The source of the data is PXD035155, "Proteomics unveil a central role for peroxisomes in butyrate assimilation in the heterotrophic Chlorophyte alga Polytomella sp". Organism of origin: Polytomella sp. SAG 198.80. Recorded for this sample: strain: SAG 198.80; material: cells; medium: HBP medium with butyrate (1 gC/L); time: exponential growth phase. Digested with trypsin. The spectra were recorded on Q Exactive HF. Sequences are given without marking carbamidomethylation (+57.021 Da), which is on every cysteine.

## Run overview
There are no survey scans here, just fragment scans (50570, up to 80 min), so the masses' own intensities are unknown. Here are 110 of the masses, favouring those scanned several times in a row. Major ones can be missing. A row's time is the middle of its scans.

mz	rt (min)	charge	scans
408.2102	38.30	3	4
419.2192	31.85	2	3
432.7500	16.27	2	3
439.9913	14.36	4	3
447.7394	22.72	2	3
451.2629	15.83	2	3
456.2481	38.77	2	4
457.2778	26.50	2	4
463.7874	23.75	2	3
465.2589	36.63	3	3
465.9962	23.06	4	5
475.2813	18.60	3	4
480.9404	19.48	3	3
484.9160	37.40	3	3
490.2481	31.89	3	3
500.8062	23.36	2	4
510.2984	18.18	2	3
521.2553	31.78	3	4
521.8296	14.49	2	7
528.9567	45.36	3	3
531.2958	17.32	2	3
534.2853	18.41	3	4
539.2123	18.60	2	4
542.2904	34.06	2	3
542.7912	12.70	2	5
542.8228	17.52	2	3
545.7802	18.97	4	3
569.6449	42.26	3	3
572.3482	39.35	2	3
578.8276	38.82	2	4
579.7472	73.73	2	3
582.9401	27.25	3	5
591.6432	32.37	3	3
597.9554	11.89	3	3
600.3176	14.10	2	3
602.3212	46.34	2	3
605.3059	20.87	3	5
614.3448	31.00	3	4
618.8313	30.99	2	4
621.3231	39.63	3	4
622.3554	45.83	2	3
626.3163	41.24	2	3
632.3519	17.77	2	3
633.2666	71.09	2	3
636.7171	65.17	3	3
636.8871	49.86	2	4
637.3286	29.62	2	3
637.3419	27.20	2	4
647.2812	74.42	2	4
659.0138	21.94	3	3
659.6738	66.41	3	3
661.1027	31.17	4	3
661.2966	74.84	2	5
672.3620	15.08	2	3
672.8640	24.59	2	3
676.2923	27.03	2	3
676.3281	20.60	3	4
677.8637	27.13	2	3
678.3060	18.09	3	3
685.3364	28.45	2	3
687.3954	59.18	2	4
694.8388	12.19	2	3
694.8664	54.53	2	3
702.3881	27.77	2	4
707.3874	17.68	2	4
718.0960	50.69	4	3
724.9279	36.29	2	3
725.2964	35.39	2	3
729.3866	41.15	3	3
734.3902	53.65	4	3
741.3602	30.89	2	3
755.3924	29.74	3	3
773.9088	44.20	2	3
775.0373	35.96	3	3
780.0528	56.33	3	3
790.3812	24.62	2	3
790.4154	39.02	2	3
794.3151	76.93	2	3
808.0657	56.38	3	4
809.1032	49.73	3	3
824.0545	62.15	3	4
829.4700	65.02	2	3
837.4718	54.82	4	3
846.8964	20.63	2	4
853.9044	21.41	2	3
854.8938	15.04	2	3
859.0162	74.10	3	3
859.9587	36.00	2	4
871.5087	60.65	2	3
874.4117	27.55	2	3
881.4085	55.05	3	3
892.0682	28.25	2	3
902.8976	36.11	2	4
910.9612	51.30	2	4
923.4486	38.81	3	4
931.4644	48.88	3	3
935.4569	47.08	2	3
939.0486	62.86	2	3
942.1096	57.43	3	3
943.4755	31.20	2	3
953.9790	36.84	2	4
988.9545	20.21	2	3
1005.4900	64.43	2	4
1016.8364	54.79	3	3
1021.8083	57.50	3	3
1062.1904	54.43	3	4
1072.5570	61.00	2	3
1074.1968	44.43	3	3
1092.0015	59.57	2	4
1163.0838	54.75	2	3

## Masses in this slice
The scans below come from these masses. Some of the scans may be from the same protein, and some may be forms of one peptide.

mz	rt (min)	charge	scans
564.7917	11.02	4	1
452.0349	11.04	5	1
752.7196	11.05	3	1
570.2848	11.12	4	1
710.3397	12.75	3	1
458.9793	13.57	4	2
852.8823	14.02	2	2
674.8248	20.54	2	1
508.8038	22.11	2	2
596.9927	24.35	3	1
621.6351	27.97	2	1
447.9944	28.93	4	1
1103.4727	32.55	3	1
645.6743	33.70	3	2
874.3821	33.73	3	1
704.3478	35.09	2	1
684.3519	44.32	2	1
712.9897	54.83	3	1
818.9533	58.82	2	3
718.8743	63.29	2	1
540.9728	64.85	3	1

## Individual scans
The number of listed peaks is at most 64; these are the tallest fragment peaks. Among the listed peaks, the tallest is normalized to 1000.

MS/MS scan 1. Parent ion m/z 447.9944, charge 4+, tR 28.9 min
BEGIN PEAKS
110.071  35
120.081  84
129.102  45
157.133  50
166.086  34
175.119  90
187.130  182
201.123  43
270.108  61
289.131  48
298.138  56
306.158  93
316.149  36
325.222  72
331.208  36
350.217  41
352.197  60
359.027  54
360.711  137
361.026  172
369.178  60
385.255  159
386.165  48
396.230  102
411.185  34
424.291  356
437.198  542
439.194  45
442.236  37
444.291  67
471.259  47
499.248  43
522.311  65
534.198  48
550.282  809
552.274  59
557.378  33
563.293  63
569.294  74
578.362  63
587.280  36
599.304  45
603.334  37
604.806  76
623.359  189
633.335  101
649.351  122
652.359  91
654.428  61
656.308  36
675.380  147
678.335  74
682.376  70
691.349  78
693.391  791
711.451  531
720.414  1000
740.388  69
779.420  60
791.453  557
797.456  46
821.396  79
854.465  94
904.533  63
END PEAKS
Ions assigned:
m/z 110.071: immonium H
m/z 175.119: y1
m/z 298.138: internal-LDS-18
m/z 316.149: internal-LDS
m/z 352.197: y6-17^2
m/z 360.711: y6^2
m/z 385.255: y3
m/z 386.165: b4
m/z 396.230: y7^2
m/z 499.248: b5
m/z 522.311: y4
m/z 552.274: b6-18
m/z 623.359: y5
m/z 693.391: y13-18^2
m/z 720.414: y6
m/z 791.453: y7
m/z 904.533: y8
Suggested sequence: AAQDIALDSLAPTHPIR [99%]

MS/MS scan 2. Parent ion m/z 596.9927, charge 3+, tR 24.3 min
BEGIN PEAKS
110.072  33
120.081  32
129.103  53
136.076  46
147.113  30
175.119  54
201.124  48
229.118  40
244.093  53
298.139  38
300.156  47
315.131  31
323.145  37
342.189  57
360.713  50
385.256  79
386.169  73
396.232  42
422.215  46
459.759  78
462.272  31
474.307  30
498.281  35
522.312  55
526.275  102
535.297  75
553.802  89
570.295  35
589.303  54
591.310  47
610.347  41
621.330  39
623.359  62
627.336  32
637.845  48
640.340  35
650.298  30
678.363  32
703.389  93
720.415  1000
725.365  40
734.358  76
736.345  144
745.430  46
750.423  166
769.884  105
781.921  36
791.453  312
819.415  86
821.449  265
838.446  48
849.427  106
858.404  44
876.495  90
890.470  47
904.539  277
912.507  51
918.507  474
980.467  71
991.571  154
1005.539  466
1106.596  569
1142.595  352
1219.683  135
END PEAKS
The same neutral mass as scan 1, at another charge, but 5 min earlier. Shared peaks include that scan's y3, y4, y5, y6, y6^2, y7, y7^2 and y8.
Ions assigned:
m/z 110.072: immonium H
m/z 175.119: y1
m/z 201.124: internal-SL
m/z 229.118: internal-DI
m/z 244.093: internal-QD
m/z 300.156: internal-DIA
m/z 315.131: internal-AQD
m/z 360.713: y6^2
m/z 385.256: y3
m/z 386.169: b4
m/z 396.232: y7^2
m/z 522.312: y4
m/z 553.802: y10^2
m/z 570.295: b6
m/z 591.310: precursor-17^3
m/z 610.347: y11^2
m/z 623.359: y5
m/z 703.389: y6-17
m/z 720.415: y6
m/z 791.453: y7
m/z 904.539: y8
m/z 991.571: y9
m/z 1106.596: y10
m/z 1219.683: y11
Suggested sequence: AAQDIALDSLAPTHPIR [99%]

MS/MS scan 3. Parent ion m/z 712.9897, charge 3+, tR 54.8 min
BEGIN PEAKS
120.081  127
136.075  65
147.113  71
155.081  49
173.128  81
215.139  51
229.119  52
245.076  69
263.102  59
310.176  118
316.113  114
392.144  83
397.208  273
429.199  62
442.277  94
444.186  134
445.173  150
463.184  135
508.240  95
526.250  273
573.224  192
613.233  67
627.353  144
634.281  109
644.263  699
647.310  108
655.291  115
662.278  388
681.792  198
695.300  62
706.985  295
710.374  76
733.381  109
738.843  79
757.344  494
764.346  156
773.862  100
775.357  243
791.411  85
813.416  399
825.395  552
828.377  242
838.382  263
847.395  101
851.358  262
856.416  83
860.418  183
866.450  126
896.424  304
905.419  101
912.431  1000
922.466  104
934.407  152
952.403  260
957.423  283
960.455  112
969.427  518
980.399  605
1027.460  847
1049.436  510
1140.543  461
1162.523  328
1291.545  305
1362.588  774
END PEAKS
Ions assigned:
m/z 120.081: immonium F
m/z 136.075: immonium Y
m/z 147.113: y1
m/z 229.119: internal-LD
m/z 245.076: internal-DE
m/z 263.102: internal-FD
m/z 310.176: y2
m/z 316.113: internal-DEA
m/z 392.144: internal-FDE
m/z 397.208: y3
m/z 429.199: internal-DEAI
m/z 444.186: b4-18
m/z 445.173: b4-17
m/z 463.184: internal-AFDE
m/z 508.240: y4-18
m/z 526.250: y4
m/z 573.224: b5-18
m/z 634.281: a6
m/z 644.263: b6-18
m/z 655.291: y5
m/z 662.278: b6
m/z 681.792: y12^2
m/z 695.300: y6-17
m/z 706.985: precursor-18^3
m/z 757.344: b7-18
m/z 773.862: y14^2
m/z 775.357: b7
m/z 825.395: y7
m/z 828.377: b8-18
m/z 838.382: y15^2
m/z 912.431: y8
m/z 969.427: y17^2
m/z 980.399: b9-17
m/z 1027.460: y9
m/z 1140.543: y10
m/z 1291.545: y11
m/z 1362.588: y12
Suggested sequence: QAFDEAIAELDSLGEESYK, carrying a sodium ion in place of a proton (+21.982 Da) at an undetermined site [90%]

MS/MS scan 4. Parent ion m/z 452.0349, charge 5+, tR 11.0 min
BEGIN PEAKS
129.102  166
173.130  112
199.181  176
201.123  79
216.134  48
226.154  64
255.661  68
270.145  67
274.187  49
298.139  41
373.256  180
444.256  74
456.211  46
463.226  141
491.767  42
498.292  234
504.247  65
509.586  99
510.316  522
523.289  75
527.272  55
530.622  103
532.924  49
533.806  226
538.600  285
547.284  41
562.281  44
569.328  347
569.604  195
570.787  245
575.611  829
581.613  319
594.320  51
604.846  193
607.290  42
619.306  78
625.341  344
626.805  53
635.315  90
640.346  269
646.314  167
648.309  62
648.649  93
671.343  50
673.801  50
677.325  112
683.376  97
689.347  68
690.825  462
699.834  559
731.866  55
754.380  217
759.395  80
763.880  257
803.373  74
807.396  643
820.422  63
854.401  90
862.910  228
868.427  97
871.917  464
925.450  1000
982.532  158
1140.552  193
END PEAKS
Ions assigned:
m/z 199.181: a2
m/z 201.123: internal-IS
m/z 216.134: internal-SK
m/z 255.661: y4^2
m/z 274.187: y2
m/z 373.256: y3
m/z 463.226: y8^2
m/z 509.586: y13^3
m/z 510.316: y4
m/z 527.272: y9^2
m/z 538.600: y14^3
m/z 562.281: y10-17^2
m/z 570.787: y10^2
m/z 581.613: y15^3
m/z 619.306: y16^3
m/z 625.341: y5
m/z 626.805: y11-17^2
m/z 635.315: y11^2
m/z 648.309: y17^3
m/z 648.649: y17^3 13C
m/z 677.325: y18^3
m/z 690.825: y12-18^2
m/z 699.834: y12^2
m/z 754.380: y6
m/z 763.880: y13^2
m/z 807.396: y14^2
m/z 862.910: y15-18^2
m/z 868.427: y7
m/z 871.917: y15^2
m/z 925.450: y8
Suggested sequence: IISSIESKEESKGNEDHVVR [99%]

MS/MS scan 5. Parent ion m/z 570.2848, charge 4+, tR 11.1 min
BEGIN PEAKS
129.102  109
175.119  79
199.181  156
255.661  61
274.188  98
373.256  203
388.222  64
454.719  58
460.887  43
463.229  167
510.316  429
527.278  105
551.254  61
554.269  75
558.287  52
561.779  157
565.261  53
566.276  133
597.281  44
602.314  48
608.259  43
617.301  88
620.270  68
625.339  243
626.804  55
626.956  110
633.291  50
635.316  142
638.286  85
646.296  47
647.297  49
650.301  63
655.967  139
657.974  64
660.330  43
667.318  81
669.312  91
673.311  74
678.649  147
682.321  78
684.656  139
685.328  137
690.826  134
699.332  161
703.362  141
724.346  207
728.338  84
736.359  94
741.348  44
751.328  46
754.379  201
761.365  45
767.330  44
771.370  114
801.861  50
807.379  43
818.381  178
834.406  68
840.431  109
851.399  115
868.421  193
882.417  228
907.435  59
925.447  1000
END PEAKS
Relative to scan 4, this peptide measures about 21.97 Da heavier. Recurring here: that scan's y4^2, y5, y6, y7, y8, y8^2, y9^2 and y11^2. Moved by the same mass, divided by the ion's charge: scan 4's y14^2 to 818.381, y18^3 to 684.656.
Ions assigned:
m/z 175.119: y1
m/z 199.181: a2
m/z 255.661: y4^2
m/z 274.188: y2
m/z 373.256: y3
m/z 454.719: y8-17^2
m/z 463.229: y8^2
m/z 510.316: y4
m/z 527.278: y9^2
m/z 561.779: y10-18^2
m/z 625.339: y5
m/z 626.804: y11-17^2
m/z 635.316: y11^2
m/z 684.656: y18^3
m/z 736.359: y6-18
m/z 754.379: y6
m/z 818.381: y14^2
m/z 851.399: y7-17
m/z 868.421: y7
m/z 907.435: y8-18
m/z 925.447: y8
Suggested sequence: IISSIESKEESKGNEDHVVR with a sodium ion in place of a proton (+21.982 Da) (unlocalised) [90%]

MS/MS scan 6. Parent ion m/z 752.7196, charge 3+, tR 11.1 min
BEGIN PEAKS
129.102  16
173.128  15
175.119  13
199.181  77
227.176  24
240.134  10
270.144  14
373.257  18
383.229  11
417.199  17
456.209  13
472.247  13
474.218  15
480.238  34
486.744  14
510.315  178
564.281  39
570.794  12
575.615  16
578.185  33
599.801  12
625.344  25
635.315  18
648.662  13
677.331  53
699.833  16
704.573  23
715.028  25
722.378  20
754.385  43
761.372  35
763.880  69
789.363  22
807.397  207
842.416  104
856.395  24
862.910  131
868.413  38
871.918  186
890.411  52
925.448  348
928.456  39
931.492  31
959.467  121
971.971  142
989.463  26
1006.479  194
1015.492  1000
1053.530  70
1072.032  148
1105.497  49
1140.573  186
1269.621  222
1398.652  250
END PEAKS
The same neutral mass as scan 4, in a different charge state and at about the same time. Recurring here: scan 4's y8, y10^2, y11^2, y12^2, y13^2, y14^2, y15^2 and y18^3.
Ions assigned:
m/z 175.119: y1
m/z 199.181: a2
m/z 227.176: b2
m/z 373.257: y3
m/z 383.229: b4-18
m/z 417.199: internal-SSIE
m/z 474.218: internal-ESKE
m/z 510.315: y4
m/z 570.794: y10^2
m/z 625.344: y5
m/z 635.315: y11^2
m/z 677.331: y18^3
m/z 699.833: y12^2
m/z 715.028: y19^3
m/z 754.385: y6
m/z 763.880: y13^2
m/z 807.397: y14^2
m/z 862.910: y15-18^2
m/z 871.918: y15^2
m/z 925.448: y8
m/z 928.456: y16^2
m/z 971.971: y17^2
m/z 1006.479: y18-18^2
m/z 1015.492: y18^2
m/z 1053.530: y9
m/z 1072.032: y19^2
m/z 1140.573: y10
m/z 1269.621: y11
m/z 1398.652: y12
Suggested sequence: IISSIESKEESKGNEDHVVR [99%]

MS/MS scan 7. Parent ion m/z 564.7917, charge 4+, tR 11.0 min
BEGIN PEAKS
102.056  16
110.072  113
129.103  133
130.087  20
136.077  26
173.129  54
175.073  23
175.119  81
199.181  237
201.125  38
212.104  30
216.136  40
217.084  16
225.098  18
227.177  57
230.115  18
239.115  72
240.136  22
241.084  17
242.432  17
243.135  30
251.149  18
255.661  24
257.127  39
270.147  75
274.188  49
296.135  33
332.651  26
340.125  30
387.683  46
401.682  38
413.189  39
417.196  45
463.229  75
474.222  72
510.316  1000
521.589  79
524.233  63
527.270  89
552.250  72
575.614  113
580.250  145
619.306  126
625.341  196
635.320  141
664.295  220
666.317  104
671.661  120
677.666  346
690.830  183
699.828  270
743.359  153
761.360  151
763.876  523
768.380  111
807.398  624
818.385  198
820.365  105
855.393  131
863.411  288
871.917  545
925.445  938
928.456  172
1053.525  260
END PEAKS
The same neutral mass as scan 4, in a different charge state and at about the same time. The peaks in common include scan 4's y8^2, y9^2, y11^2, y12^2, y13^2, y14^2, y15^2 and y16^3.
Ions assigned:
m/z 102.056: immonium E
m/z 110.072: immonium H
m/z 173.129: internal-IS-28
m/z 175.073: internal-SS
m/z 175.119: y1
m/z 199.181: a2
m/z 201.125: internal-IS
m/z 216.136: internal-SK
m/z 217.084: internal-ES
m/z 227.177: b2
m/z 243.135: internal-IE
m/z 255.661: y4^2
m/z 274.188: y2
m/z 417.196: internal-SSIE
m/z 463.229: y8^2
m/z 474.222: internal-ESKE
m/z 510.316: y4
m/z 527.270: y9^2
m/z 619.306: y16^3
m/z 625.341: y5
m/z 635.320: y11^2
m/z 690.830: y12-18^2
m/z 699.828: y12^2
m/z 763.876: y13^2
m/z 807.398: y14^2
m/z 863.411: y15-17^2
m/z 871.917: y15^2
m/z 925.445: y8
m/z 928.456: y16^2
m/z 1053.525: y9
Suggested sequence: IISSIESKEESKGNEDHVVR [99%]

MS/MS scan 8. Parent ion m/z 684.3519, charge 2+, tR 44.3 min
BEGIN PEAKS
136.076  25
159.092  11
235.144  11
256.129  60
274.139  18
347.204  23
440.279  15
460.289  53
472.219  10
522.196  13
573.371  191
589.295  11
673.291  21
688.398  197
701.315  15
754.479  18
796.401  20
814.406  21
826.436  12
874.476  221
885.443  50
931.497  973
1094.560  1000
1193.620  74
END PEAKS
Ions assigned:
m/z 136.076: immonium Y
m/z 159.092: immonium W
m/z 256.129: b3-18
m/z 274.139: b3
m/z 347.204: y3
m/z 460.289: y4
m/z 472.219: internal-GWDI
m/z 522.196: internal-YGWD
m/z 573.371: y5
m/z 688.398: y6
m/z 874.476: y7
m/z 931.497: y8
m/z 1094.560: y9
m/z 1193.620: y10
Suggested sequence: SSVYGWDILATR [99%]

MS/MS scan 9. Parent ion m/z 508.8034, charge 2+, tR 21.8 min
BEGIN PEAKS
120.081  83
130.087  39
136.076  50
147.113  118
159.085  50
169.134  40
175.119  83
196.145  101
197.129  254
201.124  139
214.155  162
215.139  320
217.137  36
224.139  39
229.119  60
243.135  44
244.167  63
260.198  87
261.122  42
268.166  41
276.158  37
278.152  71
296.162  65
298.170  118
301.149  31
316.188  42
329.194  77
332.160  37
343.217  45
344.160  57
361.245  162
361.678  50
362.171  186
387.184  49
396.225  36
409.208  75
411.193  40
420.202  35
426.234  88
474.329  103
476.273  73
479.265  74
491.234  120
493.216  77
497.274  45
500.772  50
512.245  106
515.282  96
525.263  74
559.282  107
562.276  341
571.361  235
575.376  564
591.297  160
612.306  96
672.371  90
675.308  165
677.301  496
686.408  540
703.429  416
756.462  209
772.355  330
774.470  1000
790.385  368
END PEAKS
Ions assigned:
m/z 130.087: y1-17
m/z 147.113: y1
m/z 215.139: a2
m/z 243.135: b2
m/z 260.198: y2
m/z 296.162: b3-18
m/z 301.149: internal-AQT
m/z 316.188: internal-TLT
m/z 343.217: y6-18^2
m/z 361.245: y3
m/z 474.329: y4
m/z 525.263: b5-18
m/z 575.376: y5
m/z 686.408: y6-17
m/z 703.429: y6
m/z 756.462: y7-18
m/z 774.470: y7
Suggested sequence: ELAQTLTLK [99%]

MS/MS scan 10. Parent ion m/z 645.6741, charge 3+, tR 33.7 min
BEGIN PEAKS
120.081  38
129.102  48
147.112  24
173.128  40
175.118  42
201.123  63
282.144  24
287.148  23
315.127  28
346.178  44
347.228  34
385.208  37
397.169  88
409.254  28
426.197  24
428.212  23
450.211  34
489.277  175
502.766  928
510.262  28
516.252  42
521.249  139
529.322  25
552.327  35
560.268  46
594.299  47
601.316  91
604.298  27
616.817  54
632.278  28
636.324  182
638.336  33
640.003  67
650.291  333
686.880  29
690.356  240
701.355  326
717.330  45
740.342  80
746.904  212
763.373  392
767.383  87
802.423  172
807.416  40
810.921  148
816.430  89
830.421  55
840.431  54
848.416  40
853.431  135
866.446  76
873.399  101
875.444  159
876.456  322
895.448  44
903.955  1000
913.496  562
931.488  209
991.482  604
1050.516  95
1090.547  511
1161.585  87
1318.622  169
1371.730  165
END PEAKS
Ions assigned:
m/z 120.081: immonium F
m/z 175.118: y1
m/z 315.127: internal-GEQ
m/z 426.197: b4-17
m/z 428.212: internal-GEQL
m/z 489.277: y4
m/z 502.766: y8^2
m/z 516.252: internal-DFRP
m/z 604.298: y5
m/z 616.817: y10^2
m/z 640.003: precursor-17^3
m/z 690.356: y11^2
m/z 701.355: y6
m/z 746.904: y12^2
m/z 767.383: b13^2
m/z 802.423: y13-17^2
m/z 810.921: y13^2
m/z 840.431: y7-17
m/z 866.446: y14-18^2
m/z 875.444: y14^2
m/z 895.448: y15-17^2
m/z 903.955: y15^2
m/z 931.488: b8
Suggested sequence: KGEQLFLDFRPDSNLR [99%]

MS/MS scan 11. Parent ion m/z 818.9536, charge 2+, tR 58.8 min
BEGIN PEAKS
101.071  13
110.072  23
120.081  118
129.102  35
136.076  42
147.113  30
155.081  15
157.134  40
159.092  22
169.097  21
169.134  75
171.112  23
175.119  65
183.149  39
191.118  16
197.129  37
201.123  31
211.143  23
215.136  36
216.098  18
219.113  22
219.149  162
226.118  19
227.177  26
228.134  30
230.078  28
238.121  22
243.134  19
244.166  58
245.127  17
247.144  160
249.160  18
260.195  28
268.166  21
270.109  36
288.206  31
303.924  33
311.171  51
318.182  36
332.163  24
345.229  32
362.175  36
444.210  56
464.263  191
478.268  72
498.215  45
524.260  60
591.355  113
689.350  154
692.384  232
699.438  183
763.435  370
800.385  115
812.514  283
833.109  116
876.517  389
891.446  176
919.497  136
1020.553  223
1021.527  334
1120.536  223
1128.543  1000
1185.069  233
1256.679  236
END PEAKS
Ions assigned:
m/z 120.081: immonium F
m/z 129.102: y1-18
m/z 147.113: y1
m/z 219.149: a2
m/z 247.144: b2
m/z 260.195: y2
m/z 318.182: b3
m/z 332.163: internal-LM(ox)A
m/z 362.175: internal-TLM(ox)
m/z 444.210: internal-TDNL
m/z 478.268: y4
m/z 591.355: y5
m/z 699.438: y7-64
m/z 763.435: y7
m/z 876.517: y8
Suggested sequence: VFATDNLIATLM(ox)AIK [99%]

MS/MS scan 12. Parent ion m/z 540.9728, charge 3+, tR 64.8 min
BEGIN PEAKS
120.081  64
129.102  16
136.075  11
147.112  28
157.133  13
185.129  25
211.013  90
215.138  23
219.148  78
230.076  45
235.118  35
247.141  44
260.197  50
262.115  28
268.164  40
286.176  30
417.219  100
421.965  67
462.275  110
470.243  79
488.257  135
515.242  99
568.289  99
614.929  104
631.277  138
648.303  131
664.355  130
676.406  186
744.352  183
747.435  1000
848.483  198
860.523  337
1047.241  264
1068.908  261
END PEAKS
Compared with scan 11, this peptide measures about 16.00 Da lighter. Recurring here: that scan's b2, y1 and y2. Moved by the same mass: that scan's y4 to 462.275, y7 to 747.435, y8 to 860.523.
Ions assigned:
m/z 120.081: immonium F
m/z 129.102: y1-18
m/z 147.112: y1
m/z 157.133: internal-IA-28
m/z 185.129: internal-IA
m/z 215.138: internal-TL
m/z 219.148: a2
m/z 230.076: internal-DN
m/z 247.141: b2
m/z 260.197: y2
m/z 268.164: internal-IAT-18
m/z 286.176: internal-IAT
m/z 417.219: internal-ATLM
m/z 462.275: y4
m/z 631.277: b6-17
m/z 648.303: b6
m/z 676.406: y6
m/z 744.352: b7-17
m/z 747.435: y7
m/z 860.523: y8
Suggested sequence: VFATDNLIATLMAIK [99%]

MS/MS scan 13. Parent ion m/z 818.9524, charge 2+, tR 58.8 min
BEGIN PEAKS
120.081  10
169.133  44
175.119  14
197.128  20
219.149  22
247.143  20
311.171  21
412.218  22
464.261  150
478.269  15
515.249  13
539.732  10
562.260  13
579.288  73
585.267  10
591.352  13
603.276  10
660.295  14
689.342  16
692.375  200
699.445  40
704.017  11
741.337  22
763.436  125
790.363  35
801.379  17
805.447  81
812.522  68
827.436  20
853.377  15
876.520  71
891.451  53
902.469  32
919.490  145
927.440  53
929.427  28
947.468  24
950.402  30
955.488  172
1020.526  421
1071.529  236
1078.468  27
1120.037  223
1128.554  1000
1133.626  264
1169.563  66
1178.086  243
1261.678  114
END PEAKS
Same precursor as scan 11 and at about the same time. Shared peaks include scan 11's b2, y4, y5, y7 and y8.
Ions assigned:
m/z 120.081: immonium F
m/z 219.149: a2
m/z 247.143: b2
m/z 478.269: y4
m/z 591.352: y5
m/z 763.436: y7
m/z 812.522: y8-64
m/z 876.520: y8
Suggested sequence: VFATDNLIATLM(ox)AIK [90%]

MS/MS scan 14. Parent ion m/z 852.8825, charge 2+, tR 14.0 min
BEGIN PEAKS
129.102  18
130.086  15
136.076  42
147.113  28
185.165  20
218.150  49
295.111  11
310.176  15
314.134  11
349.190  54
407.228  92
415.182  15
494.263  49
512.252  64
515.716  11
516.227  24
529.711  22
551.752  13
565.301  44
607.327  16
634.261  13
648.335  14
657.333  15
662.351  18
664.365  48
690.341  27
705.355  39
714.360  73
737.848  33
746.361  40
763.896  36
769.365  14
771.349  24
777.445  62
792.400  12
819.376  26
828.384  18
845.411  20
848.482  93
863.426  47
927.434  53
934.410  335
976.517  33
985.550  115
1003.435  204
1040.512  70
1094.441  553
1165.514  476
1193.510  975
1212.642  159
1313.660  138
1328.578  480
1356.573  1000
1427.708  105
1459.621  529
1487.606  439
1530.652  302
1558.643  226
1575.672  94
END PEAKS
Ions assigned:
m/z 129.102: y1-18
m/z 130.086: y1-17
m/z 136.076: immonium Y
m/z 147.113: y1
m/z 218.150: y2
m/z 295.111: internal-YM
m/z 314.134: b3-18
m/z 349.190: y3
m/z 415.182: b4-18
m/z 512.252: y4
m/z 516.227: b5-18
m/z 662.351: a6
m/z 690.341: b6
m/z 771.349: y6
m/z 819.376: b7
m/z 934.410: b8
m/z 1094.441: b9
m/z 1165.514: a10
m/z 1193.510: b10
m/z 1328.578: a11
m/z 1356.573: b11
m/z 1459.621: a12
m/z 1487.606: b12
m/z 1530.652: a13
m/z 1558.643: b13
Suggested sequence: (ac)-STTTTREDCVYMAK [99%]

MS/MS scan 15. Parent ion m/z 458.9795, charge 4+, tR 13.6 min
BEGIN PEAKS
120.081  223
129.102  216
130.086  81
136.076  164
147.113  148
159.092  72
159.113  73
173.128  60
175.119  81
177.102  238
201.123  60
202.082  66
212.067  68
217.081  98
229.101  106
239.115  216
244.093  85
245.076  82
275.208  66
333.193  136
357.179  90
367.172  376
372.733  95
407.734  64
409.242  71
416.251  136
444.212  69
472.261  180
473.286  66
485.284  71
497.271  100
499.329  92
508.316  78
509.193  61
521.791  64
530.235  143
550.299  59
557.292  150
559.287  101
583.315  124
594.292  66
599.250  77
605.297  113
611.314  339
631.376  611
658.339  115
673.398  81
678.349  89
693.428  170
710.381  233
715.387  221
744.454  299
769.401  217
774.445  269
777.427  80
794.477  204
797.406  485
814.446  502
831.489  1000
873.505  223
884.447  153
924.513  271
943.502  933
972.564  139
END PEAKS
Ions assigned:
m/z 129.102: y1-18
m/z 130.086: y1-17
m/z 136.076: immonium Y
m/z 147.113: y1
m/z 159.092: immonium W
m/z 239.115: b2
m/z 333.193: y2
m/z 367.172: b3
m/z 407.734: y6^2
m/z 472.261: y7^2
m/z 521.791: y8^2
m/z 530.235: b4
m/z 559.287: y4
m/z 599.250: b5-18
m/z 715.387: y5
m/z 814.446: y6
m/z 943.502: y7
Suggested sequence: THQYSSSVEVRPEWK [99%]

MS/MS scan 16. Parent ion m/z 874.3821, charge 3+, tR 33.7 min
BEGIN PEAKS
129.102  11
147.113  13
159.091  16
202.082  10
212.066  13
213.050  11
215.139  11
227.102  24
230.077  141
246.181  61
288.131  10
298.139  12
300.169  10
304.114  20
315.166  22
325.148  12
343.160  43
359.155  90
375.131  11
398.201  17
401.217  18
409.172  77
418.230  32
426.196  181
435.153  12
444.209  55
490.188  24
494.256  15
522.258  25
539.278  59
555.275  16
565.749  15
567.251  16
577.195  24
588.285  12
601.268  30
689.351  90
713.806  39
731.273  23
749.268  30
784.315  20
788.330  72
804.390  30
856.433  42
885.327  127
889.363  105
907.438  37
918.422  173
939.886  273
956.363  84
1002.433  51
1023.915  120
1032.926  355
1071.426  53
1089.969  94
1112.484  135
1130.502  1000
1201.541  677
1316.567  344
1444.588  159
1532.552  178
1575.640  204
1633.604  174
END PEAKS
Ions assigned:
m/z 129.102: y1-18
m/z 147.113: y1
m/z 159.091: immonium W
m/z 202.082: a2
m/z 212.066: b2-18
m/z 213.050: b2-17
m/z 215.139: internal-LT
m/z 230.077: b2
m/z 246.181: y2
m/z 288.131: internal-WT
m/z 300.169: internal-LW
m/z 304.114: internal-TSD
m/z 315.166: a3
m/z 325.148: b3-18
m/z 343.160: b3
m/z 375.131: internal-DMQ
m/z 401.217: internal-TLW
m/z 418.230: y4
m/z 426.196: b4-18
m/z 435.153: internal-TSDM
m/z 444.209: b4
m/z 490.188: internal-WTSD
m/z 539.278: b5-18
m/z 565.749: y10^2
m/z 601.268: y11^2
m/z 689.351: y6
m/z 713.806: y13-18^2
m/z 788.330: y14^2
m/z 804.390: y7
m/z 889.363: y16^2
m/z 918.422: y8
m/z 939.886: y17^2
m/z 1023.915: y18-18^2
m/z 1032.926: y18^2
m/z 1112.484: y10-18
m/z 1130.502: y10
m/z 1201.541: y11
m/z 1316.567: y12
m/z 1575.640: y14
Suggested sequence: DNLTLWTSDMQDAPDNDRDGDVK [99%]

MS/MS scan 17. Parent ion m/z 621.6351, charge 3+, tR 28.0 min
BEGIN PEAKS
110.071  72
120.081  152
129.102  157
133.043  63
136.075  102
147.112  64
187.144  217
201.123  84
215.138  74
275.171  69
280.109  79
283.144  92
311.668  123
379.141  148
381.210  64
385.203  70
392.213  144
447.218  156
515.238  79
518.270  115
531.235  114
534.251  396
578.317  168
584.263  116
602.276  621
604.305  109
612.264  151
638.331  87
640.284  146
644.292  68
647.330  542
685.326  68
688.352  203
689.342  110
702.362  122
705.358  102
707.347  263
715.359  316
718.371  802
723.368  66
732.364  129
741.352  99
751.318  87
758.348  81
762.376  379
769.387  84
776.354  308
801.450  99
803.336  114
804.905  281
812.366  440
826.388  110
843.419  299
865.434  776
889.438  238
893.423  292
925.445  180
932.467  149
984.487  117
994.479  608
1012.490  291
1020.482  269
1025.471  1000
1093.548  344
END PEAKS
Ions assigned:
m/z 110.071: immonium H
m/z 129.102: y1-18
m/z 136.075: immonium Y
m/z 147.112: y1
m/z 201.123: y2-17
m/z 381.210: y3
m/z 518.270: y4
m/z 531.235: b5
m/z 584.263: b6-18
m/z 602.276: b6
m/z 715.359: b7
m/z 758.348: y6-18
m/z 776.354: y6
m/z 826.388: b8-17
m/z 843.419: b8
m/z 889.438: y7
m/z 1020.482: y8
Suggested sequence: KASDEALQMIEEHYAK [99%]

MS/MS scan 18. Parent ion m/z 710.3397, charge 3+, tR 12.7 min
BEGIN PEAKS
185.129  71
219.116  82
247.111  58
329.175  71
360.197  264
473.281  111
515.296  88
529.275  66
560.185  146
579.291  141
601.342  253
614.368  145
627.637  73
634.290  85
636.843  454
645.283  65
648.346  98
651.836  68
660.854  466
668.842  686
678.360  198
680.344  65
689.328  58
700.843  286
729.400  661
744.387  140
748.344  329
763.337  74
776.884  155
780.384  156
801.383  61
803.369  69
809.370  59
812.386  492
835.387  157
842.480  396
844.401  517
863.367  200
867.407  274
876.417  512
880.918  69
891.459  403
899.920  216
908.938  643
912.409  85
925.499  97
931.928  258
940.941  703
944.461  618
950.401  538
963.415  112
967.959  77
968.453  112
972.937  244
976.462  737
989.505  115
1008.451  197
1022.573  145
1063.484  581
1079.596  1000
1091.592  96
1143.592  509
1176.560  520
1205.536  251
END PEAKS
Ions assigned:
m/z 185.129: b2
m/z 515.296: y4-64
m/z 579.291: y4
m/z 678.360: y5
m/z 812.386: y13-64^2
m/z 835.387: y13-18^2
m/z 844.401: y13^2
m/z 899.920: y14-17^2
m/z 940.941: y15-64^2
m/z 944.461: b8-17
m/z 972.937: y15^2
m/z 976.462: y16-64^2
m/z 989.505: y8-64
m/z 1008.451: y16^2
m/z 1205.536: b10
Suggested sequence: LAEQAERYDEM(ox)VVEM(ox)RK [90%]

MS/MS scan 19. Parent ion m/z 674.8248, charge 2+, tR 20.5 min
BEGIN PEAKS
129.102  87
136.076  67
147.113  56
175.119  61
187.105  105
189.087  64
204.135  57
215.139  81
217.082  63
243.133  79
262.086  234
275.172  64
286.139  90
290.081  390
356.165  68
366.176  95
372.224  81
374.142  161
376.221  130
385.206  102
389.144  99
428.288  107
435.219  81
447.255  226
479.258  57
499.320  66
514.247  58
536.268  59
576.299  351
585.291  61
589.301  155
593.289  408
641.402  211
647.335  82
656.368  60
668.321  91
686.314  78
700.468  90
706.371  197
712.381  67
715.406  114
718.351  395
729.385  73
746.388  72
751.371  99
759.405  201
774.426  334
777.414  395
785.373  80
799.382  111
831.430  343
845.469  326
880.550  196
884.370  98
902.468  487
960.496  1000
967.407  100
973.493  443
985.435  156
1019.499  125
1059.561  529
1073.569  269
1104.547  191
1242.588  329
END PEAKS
Ions assigned:
m/z 129.102: y1-18
m/z 147.113: y1
m/z 187.105: y2-17
m/z 204.135: y2
m/z 262.086: a2
m/z 275.172: y3
m/z 286.139: internal-VDA
m/z 290.081: b2
m/z 376.221: y4
m/z 385.206: internal-VDAV
m/z 389.144: b3
m/z 447.255: y5
m/z 576.299: y6
m/z 774.426: y8
m/z 845.469: y9
m/z 884.370: b8-18
m/z 960.496: y10
m/z 1059.561: y11
Suggested sequence: CEVDAVVEATAGK [99%]
Looks chimeric with: ELMAAIETGQQR/2 at m/z 673.84, with y1 175.119, b2 243.133, y5 589.301, y6 718.351, y7 831.430, y8 902.468, y10 1104.547

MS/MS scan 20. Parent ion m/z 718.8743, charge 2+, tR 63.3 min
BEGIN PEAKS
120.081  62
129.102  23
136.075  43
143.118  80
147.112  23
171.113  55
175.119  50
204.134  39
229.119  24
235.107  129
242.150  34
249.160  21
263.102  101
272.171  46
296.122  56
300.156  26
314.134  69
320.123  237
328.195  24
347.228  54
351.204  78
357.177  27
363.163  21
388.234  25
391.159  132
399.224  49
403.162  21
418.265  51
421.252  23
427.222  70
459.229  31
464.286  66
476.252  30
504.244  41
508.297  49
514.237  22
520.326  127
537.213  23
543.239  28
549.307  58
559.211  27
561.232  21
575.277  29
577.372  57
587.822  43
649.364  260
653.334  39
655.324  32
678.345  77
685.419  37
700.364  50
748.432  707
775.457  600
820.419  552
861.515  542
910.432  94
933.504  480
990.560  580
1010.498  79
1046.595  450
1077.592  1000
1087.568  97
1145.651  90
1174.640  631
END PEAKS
Ions assigned:
m/z 120.081: immonium F
m/z 129.102: y1-18
m/z 147.112: y1
m/z 235.107: a2
m/z 242.150: internal-GAL
m/z 263.102: b2
m/z 320.123: b3
m/z 347.228: y3
m/z 363.163: a4
m/z 391.159: b4
m/z 403.162: internal-AAEM
m/z 418.265: y4
m/z 476.252: a5
m/z 504.244: b5
m/z 549.307: y5
m/z 587.822: y12^2
m/z 678.345: y6
m/z 820.419: y8
m/z 933.504: y9
m/z 1046.595: y10
m/z 1174.640: y12
Suggested sequence: DFGALLAAEMASLK [99%]

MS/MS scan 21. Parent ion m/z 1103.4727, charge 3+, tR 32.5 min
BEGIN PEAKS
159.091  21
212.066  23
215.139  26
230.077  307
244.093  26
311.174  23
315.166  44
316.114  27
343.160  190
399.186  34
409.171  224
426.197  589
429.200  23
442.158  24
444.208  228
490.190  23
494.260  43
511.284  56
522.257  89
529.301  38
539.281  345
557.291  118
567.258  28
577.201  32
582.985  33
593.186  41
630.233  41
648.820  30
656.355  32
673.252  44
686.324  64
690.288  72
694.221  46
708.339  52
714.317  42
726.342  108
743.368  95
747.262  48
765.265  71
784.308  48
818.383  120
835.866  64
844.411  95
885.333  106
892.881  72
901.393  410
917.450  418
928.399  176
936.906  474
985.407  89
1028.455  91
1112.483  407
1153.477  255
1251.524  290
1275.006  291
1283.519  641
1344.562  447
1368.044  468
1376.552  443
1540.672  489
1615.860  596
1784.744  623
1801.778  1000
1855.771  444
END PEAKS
Compared with scan 16, this peptide measures about 687.27 Da heavier. The peaks in common include scan 16's b2, b3 and b4. Moved by the same mass, divided by the ion's charge: that scan's y17^2 to 1283.519 (y23^2 here), y18^2 to 1376.552 (y24^2 here).
Ions assigned:
m/z 159.091: immonium W
m/z 212.066: b2-18
m/z 215.139: internal-LT
m/z 230.077: b2
m/z 244.093: y2-18
m/z 315.166: a3
m/z 316.114: y3-17
m/z 343.160: b3
m/z 426.197: b4-18
m/z 444.208: b4
m/z 490.190: internal-WTSD
m/z 539.281: b5-18
m/z 557.291: b5
m/z 577.201: y5
m/z 673.252: y6-17
m/z 690.288: y6
m/z 726.342: b6-17
m/z 743.368: b6
m/z 818.383: y7
m/z 844.411: b7
m/z 892.881: y16-17^2
m/z 901.393: y16^2
m/z 917.450: y8
m/z 928.399: y17-17^2
m/z 936.906: y17^2
m/z 985.407: y18-18^2
m/z 1028.455: b9-18
m/z 1251.524: y23-64^2
m/z 1275.006: y23-17^2
m/z 1283.519: y23^2
m/z 1344.562: y24-64^2
m/z 1368.044: y24-17^2
m/z 1376.552: y24^2
m/z 1540.672: b14-64
m/z 1784.744: y16-17
m/z 1801.778: y16
m/z 1855.771: y17-17
Suggested sequence: DNLTLWTSDM(ox)QDAPDNDRDGDVKLEDAEN [90%]

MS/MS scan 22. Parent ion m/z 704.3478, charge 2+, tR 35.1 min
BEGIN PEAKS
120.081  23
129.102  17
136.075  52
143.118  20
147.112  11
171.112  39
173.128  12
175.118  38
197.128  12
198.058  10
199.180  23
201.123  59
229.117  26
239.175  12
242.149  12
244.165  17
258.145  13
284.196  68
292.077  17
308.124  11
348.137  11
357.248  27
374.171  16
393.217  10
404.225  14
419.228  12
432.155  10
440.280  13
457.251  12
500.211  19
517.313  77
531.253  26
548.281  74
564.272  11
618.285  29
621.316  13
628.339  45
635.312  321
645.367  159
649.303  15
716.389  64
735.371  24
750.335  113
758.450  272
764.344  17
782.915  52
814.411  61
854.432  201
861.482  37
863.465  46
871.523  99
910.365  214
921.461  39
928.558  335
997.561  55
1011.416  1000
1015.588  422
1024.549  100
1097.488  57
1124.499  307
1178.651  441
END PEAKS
Ions assigned:
m/z 120.081: immonium F
m/z 143.118: a2
m/z 171.112: b2
m/z 175.118: y1
m/z 284.196: b3
m/z 374.171: internal-PFE
m/z 531.253: y4-17
m/z 548.281: y4
m/z 618.285: y5-17
m/z 635.312: y5
m/z 750.335: y6
m/z 910.365: y7
m/z 1011.416: y8
m/z 1124.499: y9
Suggested sequence: GILITCDSPFER [99%]

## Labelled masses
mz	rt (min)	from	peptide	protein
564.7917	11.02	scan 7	IISSIESKEESKGNEDHVVR	14-3-3 domain-containing protein (A0A7S0YEX3)
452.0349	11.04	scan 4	IISSIESKEESKGNEDHVVR	14-3-3 domain-containing protein (A0A7S0YEX3)
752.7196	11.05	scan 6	IISSIESKEESKGNEDHVVR	14-3-3 domain-containing protein (A0A7S0YEX3)
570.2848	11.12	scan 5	IISSIESKEESKGNEDHVVR with a sodium ion in place of a proton (+21.982 Da); the site is not settled	14-3-3 domain-containing protein (A0A7S0YEX3)
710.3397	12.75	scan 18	LAEQAERYDEM(ox)VVEM(ox)RK	14-3-3 domain-containing protein (A0A7S0YEX3)
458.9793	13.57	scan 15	THQYSSSVEVRPEWK	Eukaryotic translation initiation factor 3 subunit 7 (A0A7S0YMD9)
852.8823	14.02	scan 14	(ac)-STTTTREDCVYMAK	14-3-3 domain-containing protein (A0A7S0YEX3)
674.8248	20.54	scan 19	CEVDAVVEATAGK	Eukaryotic translation initiation factor 3 subunit 7 (A0A7S0YMD9)
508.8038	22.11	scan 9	ELAQTLTLK	Eukaryotic translation initiation factor 3 subunit 7 (A0A7S0YMD9)
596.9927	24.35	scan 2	AAQDIALDSLAPTHPIR	14-3-3 domain-containing protein (A0A7S0YEX3)
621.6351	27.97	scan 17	KASDEALQMIEEHYAK	THUMP domain-containing protein (A0A7S0YPJ8)
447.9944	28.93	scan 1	AAQDIALDSLAPTHPIR	14-3-3 domain-containing protein (A0A7S0YEX3)
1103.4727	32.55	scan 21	DNLTLWTSDM(ox)QDAPDNDRDGDVKLEDAEN	14-3-3 domain-containing protein (A0A7S0YEX3)
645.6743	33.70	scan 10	KGEQLFLDFRPDSNLR	Eukaryotic translation initiation factor 3 subunit 7 (A0A7S0YMD9)
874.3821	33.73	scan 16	DNLTLWTSDMQDAPDNDRDGDVK	14-3-3 domain-containing protein (A0A7S0YEX3)
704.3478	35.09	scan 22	GILITCDSPFER	THUMP domain-containing protein (A0A7S0YPJ8)
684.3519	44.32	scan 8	SSVYGWDILATR	Eukaryotic translation initiation factor 3 subunit 7 (A0A7S0YMD9)
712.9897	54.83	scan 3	QAFDEAIAELDSLGEESYK, carrying a sodium ion in place of a proton (+21.982 Da) at an undetermined site	14-3-3 domain-containing protein (A0A7S0YEX3)
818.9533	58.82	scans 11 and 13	VFATDNLIATLM(ox)AIK	Eukaryotic translation initiation factor 3 subunit 7 (A0A7S0YMD9)
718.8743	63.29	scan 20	DFGALLAAEMASLK	THUMP domain-containing protein (A0A7S0YPJ8)
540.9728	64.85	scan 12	VFATDNLIATLMAIK	Eukaryotic translation initiation factor 3 subunit 7 (A0A7S0YMD9)

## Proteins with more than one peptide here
- Scans 1, 2, 3, 4, 5, 6, 7, 14, 16, 18 and 21: 7 peptides of 14-3-3 domain-containing protein (PPAR00522_LOCUS3004, A0A7S0YEX3, Polytomella parva). These scans cover residues 2-32, 67-86, 159-175, 202-220 and 231-259 of its 259 residues.
- Scans 8, 9, 10, 11, 12, 13, 15 and 19: 6 peptides of Eukaryotic translation initiation factor 3 subunit 7 (PPAR00522_LOCUS16816, A0A7S0YMD9, Polytomella parva). These scans cover residues 139-153, 229-271, 357-369 and 453-461 of its 526 residues.
- Scans 17, 20 and 22: 3 peptides of THUMP domain-containing protein (PPAR00522_LOCUS15316, A0A7S0YPJ8, Polytomella parva). These scans cover residues 52-79 and 98-111 of its 238 residues.